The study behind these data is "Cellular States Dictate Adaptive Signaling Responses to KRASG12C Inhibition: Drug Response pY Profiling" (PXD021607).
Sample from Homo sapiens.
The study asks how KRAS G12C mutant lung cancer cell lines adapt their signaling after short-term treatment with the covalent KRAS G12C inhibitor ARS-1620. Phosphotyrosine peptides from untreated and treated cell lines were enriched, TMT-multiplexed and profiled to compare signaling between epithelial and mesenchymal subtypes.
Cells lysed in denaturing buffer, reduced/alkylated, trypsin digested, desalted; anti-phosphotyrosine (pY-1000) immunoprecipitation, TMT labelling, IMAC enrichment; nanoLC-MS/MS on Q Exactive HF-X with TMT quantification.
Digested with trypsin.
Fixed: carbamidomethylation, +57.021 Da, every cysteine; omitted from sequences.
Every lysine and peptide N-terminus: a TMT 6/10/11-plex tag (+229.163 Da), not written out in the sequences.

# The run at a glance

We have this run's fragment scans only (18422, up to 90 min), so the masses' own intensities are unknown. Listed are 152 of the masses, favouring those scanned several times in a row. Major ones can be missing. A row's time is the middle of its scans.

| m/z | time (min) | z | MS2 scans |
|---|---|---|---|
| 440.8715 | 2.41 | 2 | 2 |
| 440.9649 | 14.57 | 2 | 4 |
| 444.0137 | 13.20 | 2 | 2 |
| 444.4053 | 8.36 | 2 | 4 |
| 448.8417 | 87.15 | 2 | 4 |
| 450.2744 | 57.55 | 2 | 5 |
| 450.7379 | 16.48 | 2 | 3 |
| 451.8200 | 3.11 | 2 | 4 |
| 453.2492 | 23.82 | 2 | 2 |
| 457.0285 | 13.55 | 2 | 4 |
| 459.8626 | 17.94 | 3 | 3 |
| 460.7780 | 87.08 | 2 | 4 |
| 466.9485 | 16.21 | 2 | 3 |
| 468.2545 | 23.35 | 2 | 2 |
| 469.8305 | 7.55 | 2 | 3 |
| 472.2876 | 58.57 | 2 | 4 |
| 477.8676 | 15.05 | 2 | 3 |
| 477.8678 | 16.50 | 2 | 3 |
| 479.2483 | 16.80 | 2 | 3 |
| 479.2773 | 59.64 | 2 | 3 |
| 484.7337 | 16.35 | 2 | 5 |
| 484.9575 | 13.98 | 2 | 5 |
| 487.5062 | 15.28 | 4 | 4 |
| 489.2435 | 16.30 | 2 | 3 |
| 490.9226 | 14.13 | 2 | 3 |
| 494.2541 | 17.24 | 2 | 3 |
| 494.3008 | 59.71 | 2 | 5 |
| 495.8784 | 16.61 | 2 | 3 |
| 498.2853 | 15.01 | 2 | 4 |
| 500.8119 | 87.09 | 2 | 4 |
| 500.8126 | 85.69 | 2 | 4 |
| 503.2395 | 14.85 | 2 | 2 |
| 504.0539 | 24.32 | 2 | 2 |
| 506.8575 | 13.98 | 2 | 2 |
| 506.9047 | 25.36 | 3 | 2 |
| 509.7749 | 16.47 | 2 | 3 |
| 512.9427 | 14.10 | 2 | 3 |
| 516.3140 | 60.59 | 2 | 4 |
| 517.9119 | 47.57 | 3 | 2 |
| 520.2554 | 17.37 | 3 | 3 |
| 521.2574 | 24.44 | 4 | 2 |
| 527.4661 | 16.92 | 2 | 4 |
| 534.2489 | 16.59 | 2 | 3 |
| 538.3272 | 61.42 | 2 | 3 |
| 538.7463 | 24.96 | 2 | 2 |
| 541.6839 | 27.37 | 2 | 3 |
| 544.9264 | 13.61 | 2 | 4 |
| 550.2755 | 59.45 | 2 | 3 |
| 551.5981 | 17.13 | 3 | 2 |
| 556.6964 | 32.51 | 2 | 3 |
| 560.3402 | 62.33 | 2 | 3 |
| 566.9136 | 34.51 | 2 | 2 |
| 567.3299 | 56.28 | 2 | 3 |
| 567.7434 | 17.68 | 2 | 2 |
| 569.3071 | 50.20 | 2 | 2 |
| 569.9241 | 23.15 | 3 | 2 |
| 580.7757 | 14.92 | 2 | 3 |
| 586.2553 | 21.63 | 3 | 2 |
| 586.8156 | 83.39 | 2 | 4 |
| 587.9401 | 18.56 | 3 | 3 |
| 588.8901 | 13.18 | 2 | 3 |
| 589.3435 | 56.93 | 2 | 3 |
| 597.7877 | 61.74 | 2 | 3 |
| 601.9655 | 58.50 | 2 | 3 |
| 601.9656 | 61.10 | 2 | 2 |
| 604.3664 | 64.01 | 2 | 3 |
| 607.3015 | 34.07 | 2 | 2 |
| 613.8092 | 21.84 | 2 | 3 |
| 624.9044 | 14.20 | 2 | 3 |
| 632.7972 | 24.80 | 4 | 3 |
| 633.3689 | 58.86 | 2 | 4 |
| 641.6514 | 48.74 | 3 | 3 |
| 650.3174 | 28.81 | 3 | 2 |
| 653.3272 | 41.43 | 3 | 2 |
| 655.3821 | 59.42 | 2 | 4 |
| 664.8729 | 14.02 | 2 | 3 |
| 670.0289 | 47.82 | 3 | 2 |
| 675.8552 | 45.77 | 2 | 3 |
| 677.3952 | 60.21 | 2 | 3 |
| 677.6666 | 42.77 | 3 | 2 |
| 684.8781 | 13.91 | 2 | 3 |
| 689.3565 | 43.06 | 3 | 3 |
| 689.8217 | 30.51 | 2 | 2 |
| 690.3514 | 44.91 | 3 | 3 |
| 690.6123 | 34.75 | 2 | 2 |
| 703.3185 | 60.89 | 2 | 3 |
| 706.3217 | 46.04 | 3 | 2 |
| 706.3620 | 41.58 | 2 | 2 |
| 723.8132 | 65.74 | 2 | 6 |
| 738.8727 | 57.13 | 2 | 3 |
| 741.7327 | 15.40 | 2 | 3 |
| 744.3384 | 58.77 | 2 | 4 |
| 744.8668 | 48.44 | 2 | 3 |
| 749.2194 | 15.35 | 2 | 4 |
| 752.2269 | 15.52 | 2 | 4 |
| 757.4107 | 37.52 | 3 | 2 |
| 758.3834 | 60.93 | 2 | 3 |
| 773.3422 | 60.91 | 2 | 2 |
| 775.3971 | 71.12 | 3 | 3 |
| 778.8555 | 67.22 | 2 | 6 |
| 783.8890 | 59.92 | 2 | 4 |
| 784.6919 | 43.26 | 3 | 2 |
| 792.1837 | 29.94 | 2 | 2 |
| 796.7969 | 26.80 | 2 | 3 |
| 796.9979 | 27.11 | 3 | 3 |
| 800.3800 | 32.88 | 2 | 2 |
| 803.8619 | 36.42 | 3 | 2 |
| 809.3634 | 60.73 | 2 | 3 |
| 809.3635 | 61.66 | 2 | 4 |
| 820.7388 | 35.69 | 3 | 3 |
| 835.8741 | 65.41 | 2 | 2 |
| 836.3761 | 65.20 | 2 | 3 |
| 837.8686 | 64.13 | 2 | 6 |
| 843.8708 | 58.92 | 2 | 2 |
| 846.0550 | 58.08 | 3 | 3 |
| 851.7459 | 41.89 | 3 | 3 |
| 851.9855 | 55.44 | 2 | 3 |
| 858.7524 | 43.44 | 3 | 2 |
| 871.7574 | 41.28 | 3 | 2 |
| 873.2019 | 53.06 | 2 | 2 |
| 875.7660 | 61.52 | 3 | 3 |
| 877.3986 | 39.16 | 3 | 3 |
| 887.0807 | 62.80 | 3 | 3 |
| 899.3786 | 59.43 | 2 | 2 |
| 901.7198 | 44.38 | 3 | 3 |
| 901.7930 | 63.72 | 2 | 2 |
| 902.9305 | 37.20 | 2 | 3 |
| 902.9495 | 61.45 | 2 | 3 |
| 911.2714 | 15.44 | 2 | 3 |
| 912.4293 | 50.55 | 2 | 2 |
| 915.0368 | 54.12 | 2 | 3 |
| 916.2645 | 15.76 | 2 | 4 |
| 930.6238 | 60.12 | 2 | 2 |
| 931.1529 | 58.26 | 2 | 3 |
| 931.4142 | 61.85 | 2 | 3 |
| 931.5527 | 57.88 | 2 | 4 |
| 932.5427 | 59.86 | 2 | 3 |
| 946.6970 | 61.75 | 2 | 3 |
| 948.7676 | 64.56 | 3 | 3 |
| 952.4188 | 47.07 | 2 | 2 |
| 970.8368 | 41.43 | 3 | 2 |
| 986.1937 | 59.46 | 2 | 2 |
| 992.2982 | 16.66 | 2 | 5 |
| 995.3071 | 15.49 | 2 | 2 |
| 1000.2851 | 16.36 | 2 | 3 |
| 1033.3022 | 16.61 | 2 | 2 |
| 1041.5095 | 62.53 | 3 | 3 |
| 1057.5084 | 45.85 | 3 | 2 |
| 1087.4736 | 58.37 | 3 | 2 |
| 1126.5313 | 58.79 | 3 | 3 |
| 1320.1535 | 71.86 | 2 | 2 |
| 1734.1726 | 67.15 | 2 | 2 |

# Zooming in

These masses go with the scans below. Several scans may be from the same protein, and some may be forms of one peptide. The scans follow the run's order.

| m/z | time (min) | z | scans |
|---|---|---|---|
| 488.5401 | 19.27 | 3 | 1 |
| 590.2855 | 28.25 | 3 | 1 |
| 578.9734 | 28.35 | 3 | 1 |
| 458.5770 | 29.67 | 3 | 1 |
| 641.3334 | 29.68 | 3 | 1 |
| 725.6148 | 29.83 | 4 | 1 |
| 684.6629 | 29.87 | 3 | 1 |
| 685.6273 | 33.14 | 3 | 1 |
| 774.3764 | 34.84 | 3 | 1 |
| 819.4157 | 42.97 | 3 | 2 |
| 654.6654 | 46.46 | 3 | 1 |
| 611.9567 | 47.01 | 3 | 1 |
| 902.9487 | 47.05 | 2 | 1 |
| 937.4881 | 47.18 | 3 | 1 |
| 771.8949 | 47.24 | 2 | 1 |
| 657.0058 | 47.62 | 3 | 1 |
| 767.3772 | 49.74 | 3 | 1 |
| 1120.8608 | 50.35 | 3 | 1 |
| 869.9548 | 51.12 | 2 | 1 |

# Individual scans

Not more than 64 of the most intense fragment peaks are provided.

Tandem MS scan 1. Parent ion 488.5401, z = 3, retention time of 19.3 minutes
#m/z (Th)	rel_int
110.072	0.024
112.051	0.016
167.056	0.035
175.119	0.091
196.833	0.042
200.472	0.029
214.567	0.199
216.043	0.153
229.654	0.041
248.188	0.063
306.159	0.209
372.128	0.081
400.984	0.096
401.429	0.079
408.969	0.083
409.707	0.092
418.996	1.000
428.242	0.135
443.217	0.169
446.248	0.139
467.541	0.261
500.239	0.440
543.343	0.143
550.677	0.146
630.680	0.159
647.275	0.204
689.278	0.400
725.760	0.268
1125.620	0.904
First choice: ESY(ph)QM(ox)GHMR
P(correct): 98%
Could also be: none close
Source protein: Disintegrin and metalloproteinase domain-containing protein 10 (ADAM10, O14672)
Interpreted peaks:
500.24	y4
689.28	b3
306.16	y2
647.28	y5
443.22	y3
216.04	Y(ph) immonium
446.25	b2
175.12	y1
110.07	H immonium

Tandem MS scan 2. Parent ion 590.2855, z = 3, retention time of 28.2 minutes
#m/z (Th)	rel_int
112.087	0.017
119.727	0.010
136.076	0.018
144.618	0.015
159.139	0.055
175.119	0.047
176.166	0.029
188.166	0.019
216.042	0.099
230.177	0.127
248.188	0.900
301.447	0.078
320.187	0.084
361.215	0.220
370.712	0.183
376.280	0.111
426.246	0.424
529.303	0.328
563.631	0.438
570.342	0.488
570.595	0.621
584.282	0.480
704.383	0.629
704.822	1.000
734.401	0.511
First choice: MPAY(ph)QETGRPGPR
P(correct): 85%
Could also be: none close
Source protein: Partitioning defective 3 homolog B (PARD3B, Q8TEW8)
Interpreted peaks:
704.82	y12(2+)
584.28	precursor-H2O(3+)
426.25	y4
529.30	b3
361.22	b1
370.71	y7(2+)
216.04	Y(ph) immonium
320.19	y6(2+)
175.12	y1
136.08	Y immonium
112.09	R-NH3 immonium

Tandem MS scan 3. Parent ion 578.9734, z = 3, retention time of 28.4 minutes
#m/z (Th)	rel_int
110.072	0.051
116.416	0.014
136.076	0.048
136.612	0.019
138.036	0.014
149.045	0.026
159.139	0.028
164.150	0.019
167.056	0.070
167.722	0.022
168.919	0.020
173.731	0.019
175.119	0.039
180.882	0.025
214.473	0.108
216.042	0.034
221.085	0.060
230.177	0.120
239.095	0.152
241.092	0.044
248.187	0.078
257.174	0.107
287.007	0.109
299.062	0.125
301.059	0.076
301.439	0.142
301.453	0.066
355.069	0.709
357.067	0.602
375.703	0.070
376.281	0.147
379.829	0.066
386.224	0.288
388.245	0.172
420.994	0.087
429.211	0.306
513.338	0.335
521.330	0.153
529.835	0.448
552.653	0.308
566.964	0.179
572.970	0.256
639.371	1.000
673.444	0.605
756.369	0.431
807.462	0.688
First choice: TGPPGPAATY(ph)HK
P(correct): 98%
Could also be: none close
Source protein: Frizzled-5 (FZD5, Q13467)
Interpreted peaks:
639.37	b5
807.46	b7
756.37	y3
513.34	y2
429.21	y4(2+)
572.97	precursor-H2O(3+)
388.25	b2
376.28	y1
257.17	y2(2+)
110.07	H immonium
136.08	Y immonium
216.04	Y(ph) immonium

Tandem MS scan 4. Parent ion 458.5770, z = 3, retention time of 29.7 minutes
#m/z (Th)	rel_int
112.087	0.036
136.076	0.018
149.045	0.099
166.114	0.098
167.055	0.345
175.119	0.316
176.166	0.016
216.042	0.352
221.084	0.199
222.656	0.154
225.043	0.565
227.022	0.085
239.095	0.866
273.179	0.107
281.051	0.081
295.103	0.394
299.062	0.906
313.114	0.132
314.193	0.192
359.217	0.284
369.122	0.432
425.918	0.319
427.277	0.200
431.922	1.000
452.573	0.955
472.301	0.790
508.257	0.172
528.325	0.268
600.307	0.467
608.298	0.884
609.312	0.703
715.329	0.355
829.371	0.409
First choice: EIY(ph)NTIRR
P(correct): 99%
Could also be: none close
Source protein: Ras GTPase-activating protein 1 (RASA1, P20936)
Interpreted peaks:
452.57	precursor-H2O(3+)
472.30	b2
600.31	b7(2+)
829.37	b4
715.33	b3
216.04	Y(ph) immonium
425.92	precursor-H3PO4(3+)
175.12	y1
359.22	b1
528.33	y4-NH3
427.28	y3-NH3
314.19	y2-NH3
508.26	y7(2+)
222.66	y3(2+)
273.18	y4(2+)
166.11	y2(2+)
112.09	R-NH3 immonium
136.08	Y immonium

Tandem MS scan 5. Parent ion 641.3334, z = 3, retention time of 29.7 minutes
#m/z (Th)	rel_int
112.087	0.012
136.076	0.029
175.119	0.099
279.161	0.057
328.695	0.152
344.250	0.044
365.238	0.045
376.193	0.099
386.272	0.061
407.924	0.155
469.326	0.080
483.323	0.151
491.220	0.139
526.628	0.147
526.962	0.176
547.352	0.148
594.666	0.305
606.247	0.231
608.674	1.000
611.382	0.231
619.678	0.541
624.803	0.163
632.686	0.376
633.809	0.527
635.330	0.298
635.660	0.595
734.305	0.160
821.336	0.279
First choice: RPGPGTLY(ph)DVPRER
P(correct): 85%
Could also be: RPGPGT(ph)LYDVPRER, 5%
Same sequence; the site is what is uncertain.
Source protein: Breast cancer anti-estrogen resistance protein 1 (BCAR1, P56945)
Interpreted peaks, taking the likeliest candidate:
608.67	precursor-H3PO4(3+)
635.66	precursor-NH3(3+)
633.81	b9(2+)
635.33	precursor-H2O(3+)
624.80	b9-H2O(2+)
328.70	y5(2+)
483.32	b2
175.12	y1
386.27	b1
279.16	y4(2+)
136.08	Y immonium
112.09	R-NH3 immonium

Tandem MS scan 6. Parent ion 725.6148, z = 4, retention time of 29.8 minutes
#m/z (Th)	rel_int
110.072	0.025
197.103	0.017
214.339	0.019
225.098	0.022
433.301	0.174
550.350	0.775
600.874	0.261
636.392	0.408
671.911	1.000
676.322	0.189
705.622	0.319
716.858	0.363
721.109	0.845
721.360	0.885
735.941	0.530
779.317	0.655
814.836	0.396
First choice: AEDMY(ph)SAQSHQAATPPKDGK
P(correct): 90%
Could also be: none close
Source protein: G-protein coupled receptor family C group 5 member C (GPRC5C, Q9NQ84)
Interpreted peaks:
671.91	y9(2+)
721.36	precursor-NH3(4+)
721.11	precursor-H2O(4+)
550.35	y6(2+)
779.32	b11(2+)
735.94	y10(2+)
636.39	y8(2+)
814.84	b12(2+)
600.87	y7(2+)
676.32	b4
433.30	y2
110.07	H immonium
225.10	int(SH)
197.10	int(SH-CO)

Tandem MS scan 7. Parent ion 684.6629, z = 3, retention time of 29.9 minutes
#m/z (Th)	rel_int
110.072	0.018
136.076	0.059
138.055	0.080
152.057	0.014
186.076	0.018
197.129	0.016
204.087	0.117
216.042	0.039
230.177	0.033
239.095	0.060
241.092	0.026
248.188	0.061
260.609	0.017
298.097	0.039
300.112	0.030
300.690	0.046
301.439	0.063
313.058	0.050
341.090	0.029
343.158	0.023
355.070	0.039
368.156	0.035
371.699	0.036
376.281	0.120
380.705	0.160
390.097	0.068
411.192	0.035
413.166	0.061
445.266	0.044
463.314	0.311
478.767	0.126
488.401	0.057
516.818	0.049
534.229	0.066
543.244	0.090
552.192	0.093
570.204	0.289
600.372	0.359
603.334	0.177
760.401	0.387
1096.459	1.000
First choice: SQSASY(ph)YPVCHSK
P(correct): 55%
Could also be: SQSASYY(ph)PVCHSK, 40%
Same sequence; the site is what is uncertain.
Source protein: Protein TANC2 (TANC2, Q9HCD6)
Interpreted peaks, taking the likeliest candidate:
1096.46	b7
760.40	y4
600.37	y3
463.31	y2
603.33	b4
380.71	y4(2+)
478.77	y6(2+)
376.28	y1
136.08	Y immonium
300.69	y3(2+)
445.27	b2
298.10	int(CH)
216.04	Y(ph) immonium
371.70	y4-H2O(2+)
110.07	H immonium
197.13	int(PV)

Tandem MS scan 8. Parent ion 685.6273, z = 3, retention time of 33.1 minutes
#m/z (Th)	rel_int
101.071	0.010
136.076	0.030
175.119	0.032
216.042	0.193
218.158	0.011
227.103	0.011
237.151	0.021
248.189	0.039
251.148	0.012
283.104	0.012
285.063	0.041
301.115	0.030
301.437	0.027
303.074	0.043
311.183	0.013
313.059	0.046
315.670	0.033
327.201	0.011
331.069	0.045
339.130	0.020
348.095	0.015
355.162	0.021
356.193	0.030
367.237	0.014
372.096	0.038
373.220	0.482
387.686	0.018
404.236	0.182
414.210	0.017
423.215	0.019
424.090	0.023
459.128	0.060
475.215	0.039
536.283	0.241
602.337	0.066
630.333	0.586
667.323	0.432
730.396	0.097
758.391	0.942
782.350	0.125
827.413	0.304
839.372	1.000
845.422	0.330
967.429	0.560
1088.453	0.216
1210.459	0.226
First choice: SSPEQSY(ph)QGDMYPTR
P(correct): 90%
Could also be: none close
Source protein: G-protein coupled receptor family C group 5 member C (GPRC5C, Q9NQ84)
Interpreted peaks:
839.37	y7
758.39	b5
630.33	b4
967.43	y8
373.22	y3
667.32	y5
845.42	b6
827.41	b6-H2O
536.28	y4
1210.46	y9
1088.45	b7
216.04	Y(ph) immonium
404.24	b2
782.35	y6
730.40	a5
602.34	a4
459.13	int(QSY(ph))
313.06	int(SY(ph)-H2O)
331.07	int(SY(ph))
303.07	int(SY(ph)-CO)
475.22	y8-H2O(2+)
372.10	int(Y(ph)Q)
175.12	y1
356.19	y3-NH3
301.12	int(QGD)
136.08	Y immonium
355.16	int(PEQ)
227.10	int(PE)
101.07	Q immonium

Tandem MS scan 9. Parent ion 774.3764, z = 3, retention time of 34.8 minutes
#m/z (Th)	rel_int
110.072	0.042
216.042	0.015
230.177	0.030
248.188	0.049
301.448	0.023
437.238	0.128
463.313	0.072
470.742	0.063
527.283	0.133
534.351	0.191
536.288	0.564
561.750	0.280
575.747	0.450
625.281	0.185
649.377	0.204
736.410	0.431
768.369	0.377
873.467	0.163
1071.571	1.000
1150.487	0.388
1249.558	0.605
First choice: YTEFY(ph)HVPTHSDASK picked at isotope +1
P(correct): 80%
Could also be: Y(ph)TEFYHVPTHSDASK picked at isotope +1, 15%
Same sequence; the site is what is uncertain.
Source protein: PDZ and LIM domain protein 5 (PDLIM5, Q96HC4)
Interpreted peaks, taking the likeliest candidate:
1071.57	y8
1249.56	b7
536.29	y8(2+)
575.75	b6(2+)
736.41	y5
1150.49	b6
768.37	precursor-NH3(3+)
649.38	y4
534.35	y3
625.28	b7(2+)
873.47	y6
527.28	y8-H2O(2+)
437.24	y6(2+)
463.31	y2
110.07	H immonium
216.04	Y(ph) immonium

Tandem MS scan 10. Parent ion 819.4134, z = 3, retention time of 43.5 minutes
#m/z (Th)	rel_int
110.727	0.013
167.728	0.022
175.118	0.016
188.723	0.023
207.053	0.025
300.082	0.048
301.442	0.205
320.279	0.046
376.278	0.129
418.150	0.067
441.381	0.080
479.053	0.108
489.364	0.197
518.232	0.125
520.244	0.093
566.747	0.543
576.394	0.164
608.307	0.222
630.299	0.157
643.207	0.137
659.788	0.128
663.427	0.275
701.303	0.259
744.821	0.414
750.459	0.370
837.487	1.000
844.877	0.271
First choice: RTESAY(ph)DWTSLSSSSIK
P(correct): 95%
Could also be: none close
Source protein: Ras-associated and pleckstrin homology domains-containing protein 1 (RAPH1, Q70E73)
Interpreted peaks:
837.49	y6
566.75	b7(2+)
744.82	b10-H2O(2+)
750.46	y5
663.43	y4
844.88	b12-H2O(2+)
701.30	b9-H2O(2+)
489.36	y2
576.39	y3
376.28	y1
659.79	b8(2+)

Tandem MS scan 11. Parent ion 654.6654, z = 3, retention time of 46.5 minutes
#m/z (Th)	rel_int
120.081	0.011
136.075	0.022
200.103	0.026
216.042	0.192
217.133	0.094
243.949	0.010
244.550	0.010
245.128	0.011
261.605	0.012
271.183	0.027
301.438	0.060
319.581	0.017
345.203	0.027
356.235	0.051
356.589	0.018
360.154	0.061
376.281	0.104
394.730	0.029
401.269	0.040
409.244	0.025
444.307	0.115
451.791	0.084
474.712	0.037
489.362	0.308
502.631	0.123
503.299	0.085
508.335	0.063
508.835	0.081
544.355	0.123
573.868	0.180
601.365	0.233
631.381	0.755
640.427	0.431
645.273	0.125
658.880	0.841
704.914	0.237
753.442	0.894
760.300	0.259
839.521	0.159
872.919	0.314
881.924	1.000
First choice: TLPVAQAYQDNLY(ph)R picked at isotope +1
P(correct): 75%
Could also be: none close
Source protein: Protein TANC2 (TANC2, Q9HCD6), if the peptide is right
Interpreted peaks:
640.43	b4
760.30	y5
216.04	Y(ph) immonium
839.52	b6
645.27	y4
444.31	b2
136.08	Y immonium

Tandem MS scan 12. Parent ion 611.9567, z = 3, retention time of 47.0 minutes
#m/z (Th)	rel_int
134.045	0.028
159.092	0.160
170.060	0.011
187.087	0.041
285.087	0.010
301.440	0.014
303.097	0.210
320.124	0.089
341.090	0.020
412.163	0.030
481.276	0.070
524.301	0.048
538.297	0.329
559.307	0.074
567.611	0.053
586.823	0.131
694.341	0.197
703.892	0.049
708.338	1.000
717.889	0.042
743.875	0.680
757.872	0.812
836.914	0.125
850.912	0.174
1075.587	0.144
First choice: NSQVFRNPY(ph)VWD
P(correct): 99%
Could also be: none close
Source protein: G-protein coupled receptor family C group 5 member C (GPRC5C, Q9NQ84)
Interpreted peaks:
708.34	b9(2+)
757.87	b10(2+)
538.30	b7(2+)
850.91	b11(2+)
159.09	W immonium
1075.59	b7
586.82	b8(2+)
320.12	y2
559.31	b3
481.28	b6(2+)
134.05	y1
341.09	int(PY(ph))

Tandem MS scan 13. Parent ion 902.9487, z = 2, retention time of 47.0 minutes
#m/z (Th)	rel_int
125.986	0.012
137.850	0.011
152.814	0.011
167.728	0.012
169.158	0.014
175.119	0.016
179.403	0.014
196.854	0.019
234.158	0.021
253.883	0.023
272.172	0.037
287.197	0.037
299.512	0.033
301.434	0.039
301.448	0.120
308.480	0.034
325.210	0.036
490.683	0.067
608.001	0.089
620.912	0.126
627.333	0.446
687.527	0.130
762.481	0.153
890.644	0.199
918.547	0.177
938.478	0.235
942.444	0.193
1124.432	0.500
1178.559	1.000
First choice: GGPADPVDY(ph)LPAAPR
P(correct): 90%
Could also be: none close
Source protein: Partitioning defective 3 homolog B (PARD3B, Q8TEW8)
Interpreted peaks:
1178.56	y10
627.33	b5
938.48	b8
272.17	y2
175.12	y1

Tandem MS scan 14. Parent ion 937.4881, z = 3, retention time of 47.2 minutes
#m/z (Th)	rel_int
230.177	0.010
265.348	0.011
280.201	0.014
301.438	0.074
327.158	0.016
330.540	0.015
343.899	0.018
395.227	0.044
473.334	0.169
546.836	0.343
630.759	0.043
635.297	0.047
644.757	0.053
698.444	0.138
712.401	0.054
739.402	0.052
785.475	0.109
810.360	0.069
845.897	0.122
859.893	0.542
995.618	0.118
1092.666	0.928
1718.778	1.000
First choice: MESMNRPY(ph)TSLVPPLSPQPK
P(correct): 85%
Could also be: none close
Source protein: Ras-associated and pleckstrin homology domains-containing protein 1 (RAPH1, Q70E73)
Interpreted peaks:
1718.78	b12
1092.67	y8
859.89	b12(2+)
546.84	y8(2+)
473.33	y2
698.44	y4
995.62	y7
785.48	y5
810.36	b11(2+)
395.23	int(PPLS)

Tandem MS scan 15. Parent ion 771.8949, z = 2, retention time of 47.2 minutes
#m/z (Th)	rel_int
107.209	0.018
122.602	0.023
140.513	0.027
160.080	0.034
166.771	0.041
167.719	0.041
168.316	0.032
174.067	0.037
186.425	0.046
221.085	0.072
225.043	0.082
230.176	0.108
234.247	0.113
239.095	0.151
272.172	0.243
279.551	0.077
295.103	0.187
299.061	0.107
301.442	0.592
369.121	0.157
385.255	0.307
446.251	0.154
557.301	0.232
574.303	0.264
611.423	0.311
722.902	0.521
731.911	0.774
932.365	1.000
First choice: SEGAY(ph)DIILPR
P(correct): 99%
Could also be: none close
Source protein: G-protein coupled receptor family C group 5 member C (GPRC5C, Q9NQ84)
Interpreted peaks:
932.37	b6
722.90	precursor-H3PO4(2+)
611.42	y5
385.26	y3
574.30	b4
272.17	y2

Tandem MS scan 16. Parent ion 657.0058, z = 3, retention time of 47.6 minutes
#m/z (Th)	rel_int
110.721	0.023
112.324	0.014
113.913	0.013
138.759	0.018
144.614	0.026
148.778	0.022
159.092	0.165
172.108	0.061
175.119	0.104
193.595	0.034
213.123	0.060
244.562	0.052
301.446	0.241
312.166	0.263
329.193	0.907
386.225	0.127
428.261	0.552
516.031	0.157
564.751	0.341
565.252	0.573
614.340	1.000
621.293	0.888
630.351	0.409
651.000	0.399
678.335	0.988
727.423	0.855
First choice: ARPSEY(ph)DLLWVPGR picked at isotope +1
P(correct): 90%
Could also be: none close
Source protein: Partitioning defective 3 homolog B (PARD3B, Q8TEW8)
Interpreted peaks:
614.34	y5
329.19	y3
621.29	b8(2+)
727.42	y6
565.25	b7(2+) isotope
428.26	y4
564.75	b7(2+)
312.17	y3-NH3
159.09	W immonium
175.12	y1

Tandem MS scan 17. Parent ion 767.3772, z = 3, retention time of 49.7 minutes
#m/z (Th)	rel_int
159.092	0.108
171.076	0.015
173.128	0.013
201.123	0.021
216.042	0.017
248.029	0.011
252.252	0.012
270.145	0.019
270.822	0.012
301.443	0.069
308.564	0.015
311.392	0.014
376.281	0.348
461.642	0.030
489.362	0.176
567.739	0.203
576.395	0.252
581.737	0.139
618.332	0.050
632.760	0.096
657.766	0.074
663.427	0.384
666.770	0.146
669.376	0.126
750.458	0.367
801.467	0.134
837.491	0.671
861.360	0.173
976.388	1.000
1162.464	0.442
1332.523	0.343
Against scan 10, the neutral mass is about 156.11 Da lighter. The peaks in common include that scan's y1, y2, y3, y4, y5 and y6.
First choice: TESAY(ph)DWTSLSSSSIK
P(correct): 99%
Could also be: none close
Source protein: Ras-associated and pleckstrin homology domains-containing protein 1 (RAPH1, Q70E73)
Interpreted peaks:
976.39	b6
837.49	y6
1162.46	b7
663.43	y4
750.46	y5
376.28	y1
576.40	y3
489.36	y2
861.36	b5
159.09	W immonium
618.33	b4
201.12	int(SL)
216.04	Y(ph) immonium
173.13	int(SL-CO)

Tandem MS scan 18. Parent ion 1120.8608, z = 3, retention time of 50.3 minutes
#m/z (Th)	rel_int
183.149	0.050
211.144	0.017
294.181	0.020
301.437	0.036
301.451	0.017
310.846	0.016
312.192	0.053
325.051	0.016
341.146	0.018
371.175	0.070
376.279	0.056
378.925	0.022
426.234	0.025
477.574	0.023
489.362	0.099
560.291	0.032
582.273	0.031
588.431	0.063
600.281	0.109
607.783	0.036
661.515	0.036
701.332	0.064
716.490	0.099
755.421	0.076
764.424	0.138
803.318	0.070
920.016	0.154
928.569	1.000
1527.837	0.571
First choice: ASGDY(ph)DNDCTNPITPLCTQPDQVIK
P(correct): 90%
Could also be: none close
Source protein: WD repeat-containing protein 48 (WDR48, Q8TAF3)
Interpreted peaks:
928.57	y6
1527.84	y11
920.02	y14(2+)
764.42	y11(2+)
600.28	int(PLCTQ)
716.49	y4
489.36	y2
755.42	y11-H2O(2+)
803.32	b5
371.18	int(PLC)
588.43	y3
376.28	y1
312.19	int(PIT)
183.15	int(PI-CO)
560.29	b4
426.23	int(TNPI)
294.18	int(PIT-H2O)
341.15	int(QPD)
211.14	int(PI)

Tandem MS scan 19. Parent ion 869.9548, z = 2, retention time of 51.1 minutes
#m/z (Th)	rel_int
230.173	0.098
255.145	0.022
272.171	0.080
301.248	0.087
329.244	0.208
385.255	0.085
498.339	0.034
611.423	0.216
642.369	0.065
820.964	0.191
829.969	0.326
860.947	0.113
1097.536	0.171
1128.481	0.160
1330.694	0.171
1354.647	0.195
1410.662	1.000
Relative to scan 15, the neutral mass is about 196.12 Da heavier. Shared peaks include scan 15's y2, y3 and y5. Moved by the same mass: that scan's b6 to 1128.48 (b8 here).
First choice: VPSEGAY(ph)DIILPR
P(correct): 99%
Could also be: none close
Source protein: G-protein coupled receptor family C group 5 member C (GPRC5C, Q9NQ84)
Interpreted peaks:
1410.66	y12
611.42	y5
1354.65	b10
820.96	precursor-H3PO4(2+)
1097.54	y9
1128.48	b8
860.95	precursor-H2O(2+)
385.26	y3
272.17	y2
642.37	b4
498.34	y4
255.15	y2-NH3

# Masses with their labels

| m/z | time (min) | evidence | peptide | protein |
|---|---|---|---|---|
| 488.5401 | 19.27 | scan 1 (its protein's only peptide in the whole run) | ESY(ph)QM(ox)GHMR | ADAM10 (rests on one peptide) |
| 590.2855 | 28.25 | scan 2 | MPAY(ph)QETGRPGPR | PARD3B |
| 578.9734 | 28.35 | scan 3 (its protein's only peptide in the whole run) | TGPPGPAATY(ph)HK | FZD5 (rests on one peptide) |
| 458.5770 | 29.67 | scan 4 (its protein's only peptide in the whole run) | EIY(ph)NTIRR | RASA1 (rests on one peptide) |
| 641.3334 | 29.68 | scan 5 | RPGPGTLY(ph)DVPRER (site uncertain) | BCAR1 |
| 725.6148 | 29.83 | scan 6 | AEDMY(ph)SAQSHQAATPPKDGK | GPRC5C |
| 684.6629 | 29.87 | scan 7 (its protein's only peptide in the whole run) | SQSASY(ph)YPVCHSK (site uncertain) | TANC2 (rests on one peptide) |
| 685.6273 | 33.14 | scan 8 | SSPEQSY(ph)QGDMYPTR | GPRC5C |
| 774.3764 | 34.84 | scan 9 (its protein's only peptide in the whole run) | YTEFY(ph)HVPTHSDASK picked at isotope +1 (site uncertain) | PDLIM5 (rests on one peptide) |
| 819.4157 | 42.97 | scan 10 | RTESAY(ph)DWTSLSSSSIK | RAPH1 |
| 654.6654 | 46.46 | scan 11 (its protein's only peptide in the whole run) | TLPVAQAYQDNLY(ph)R picked at isotope +1 (uncertain) | TANC2, if the peptide is right (rests on one peptide) |
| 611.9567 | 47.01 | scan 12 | NSQVFRNPY(ph)VWD | GPRC5C |
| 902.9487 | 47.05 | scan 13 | GGPADPVDY(ph)LPAAPR | PARD3B |
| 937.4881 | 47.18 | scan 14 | MESMNRPY(ph)TSLVPPLSPQPK | RAPH1 |
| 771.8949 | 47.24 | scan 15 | SEGAY(ph)DIILPR | GPRC5C |
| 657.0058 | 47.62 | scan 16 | ARPSEY(ph)DLLWVPGR picked at isotope +1 | PARD3B |
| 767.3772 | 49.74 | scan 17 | TESAY(ph)DWTSLSSSSIK | RAPH1 |
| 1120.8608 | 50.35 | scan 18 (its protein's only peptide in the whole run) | ASGDY(ph)DNDCTNPITPLCTQPDQVIK | WDR48 (rests on one peptide) |
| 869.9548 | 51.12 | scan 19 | VPSEGAY(ph)DIILPR | GPRC5C |

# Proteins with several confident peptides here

- Scans 2, 13 and 16: 3 peptides of Partitioning defective 3 homolog B (PARD3B, Q8TEW8). These scans cover residues 1051-1064, 1088-1102 and 1169-1181 of its 1205 residues.
- Scans 6, 8, 12, 15 and 19: 5 peptides of G-protein coupled receptor family C group 5 member C (GPRC5C, Q9NQ84). These scans cover residues 306-320, 381-393 and 410-441 of its 441 residues.
- Scans 10, 14 and 17: 3 peptides of Ras-associated and pleckstrin homology domains-containing protein 1 (RAPH1, Q70E73). These scans cover residues 519-535 and 595-614 of its 1250 residues.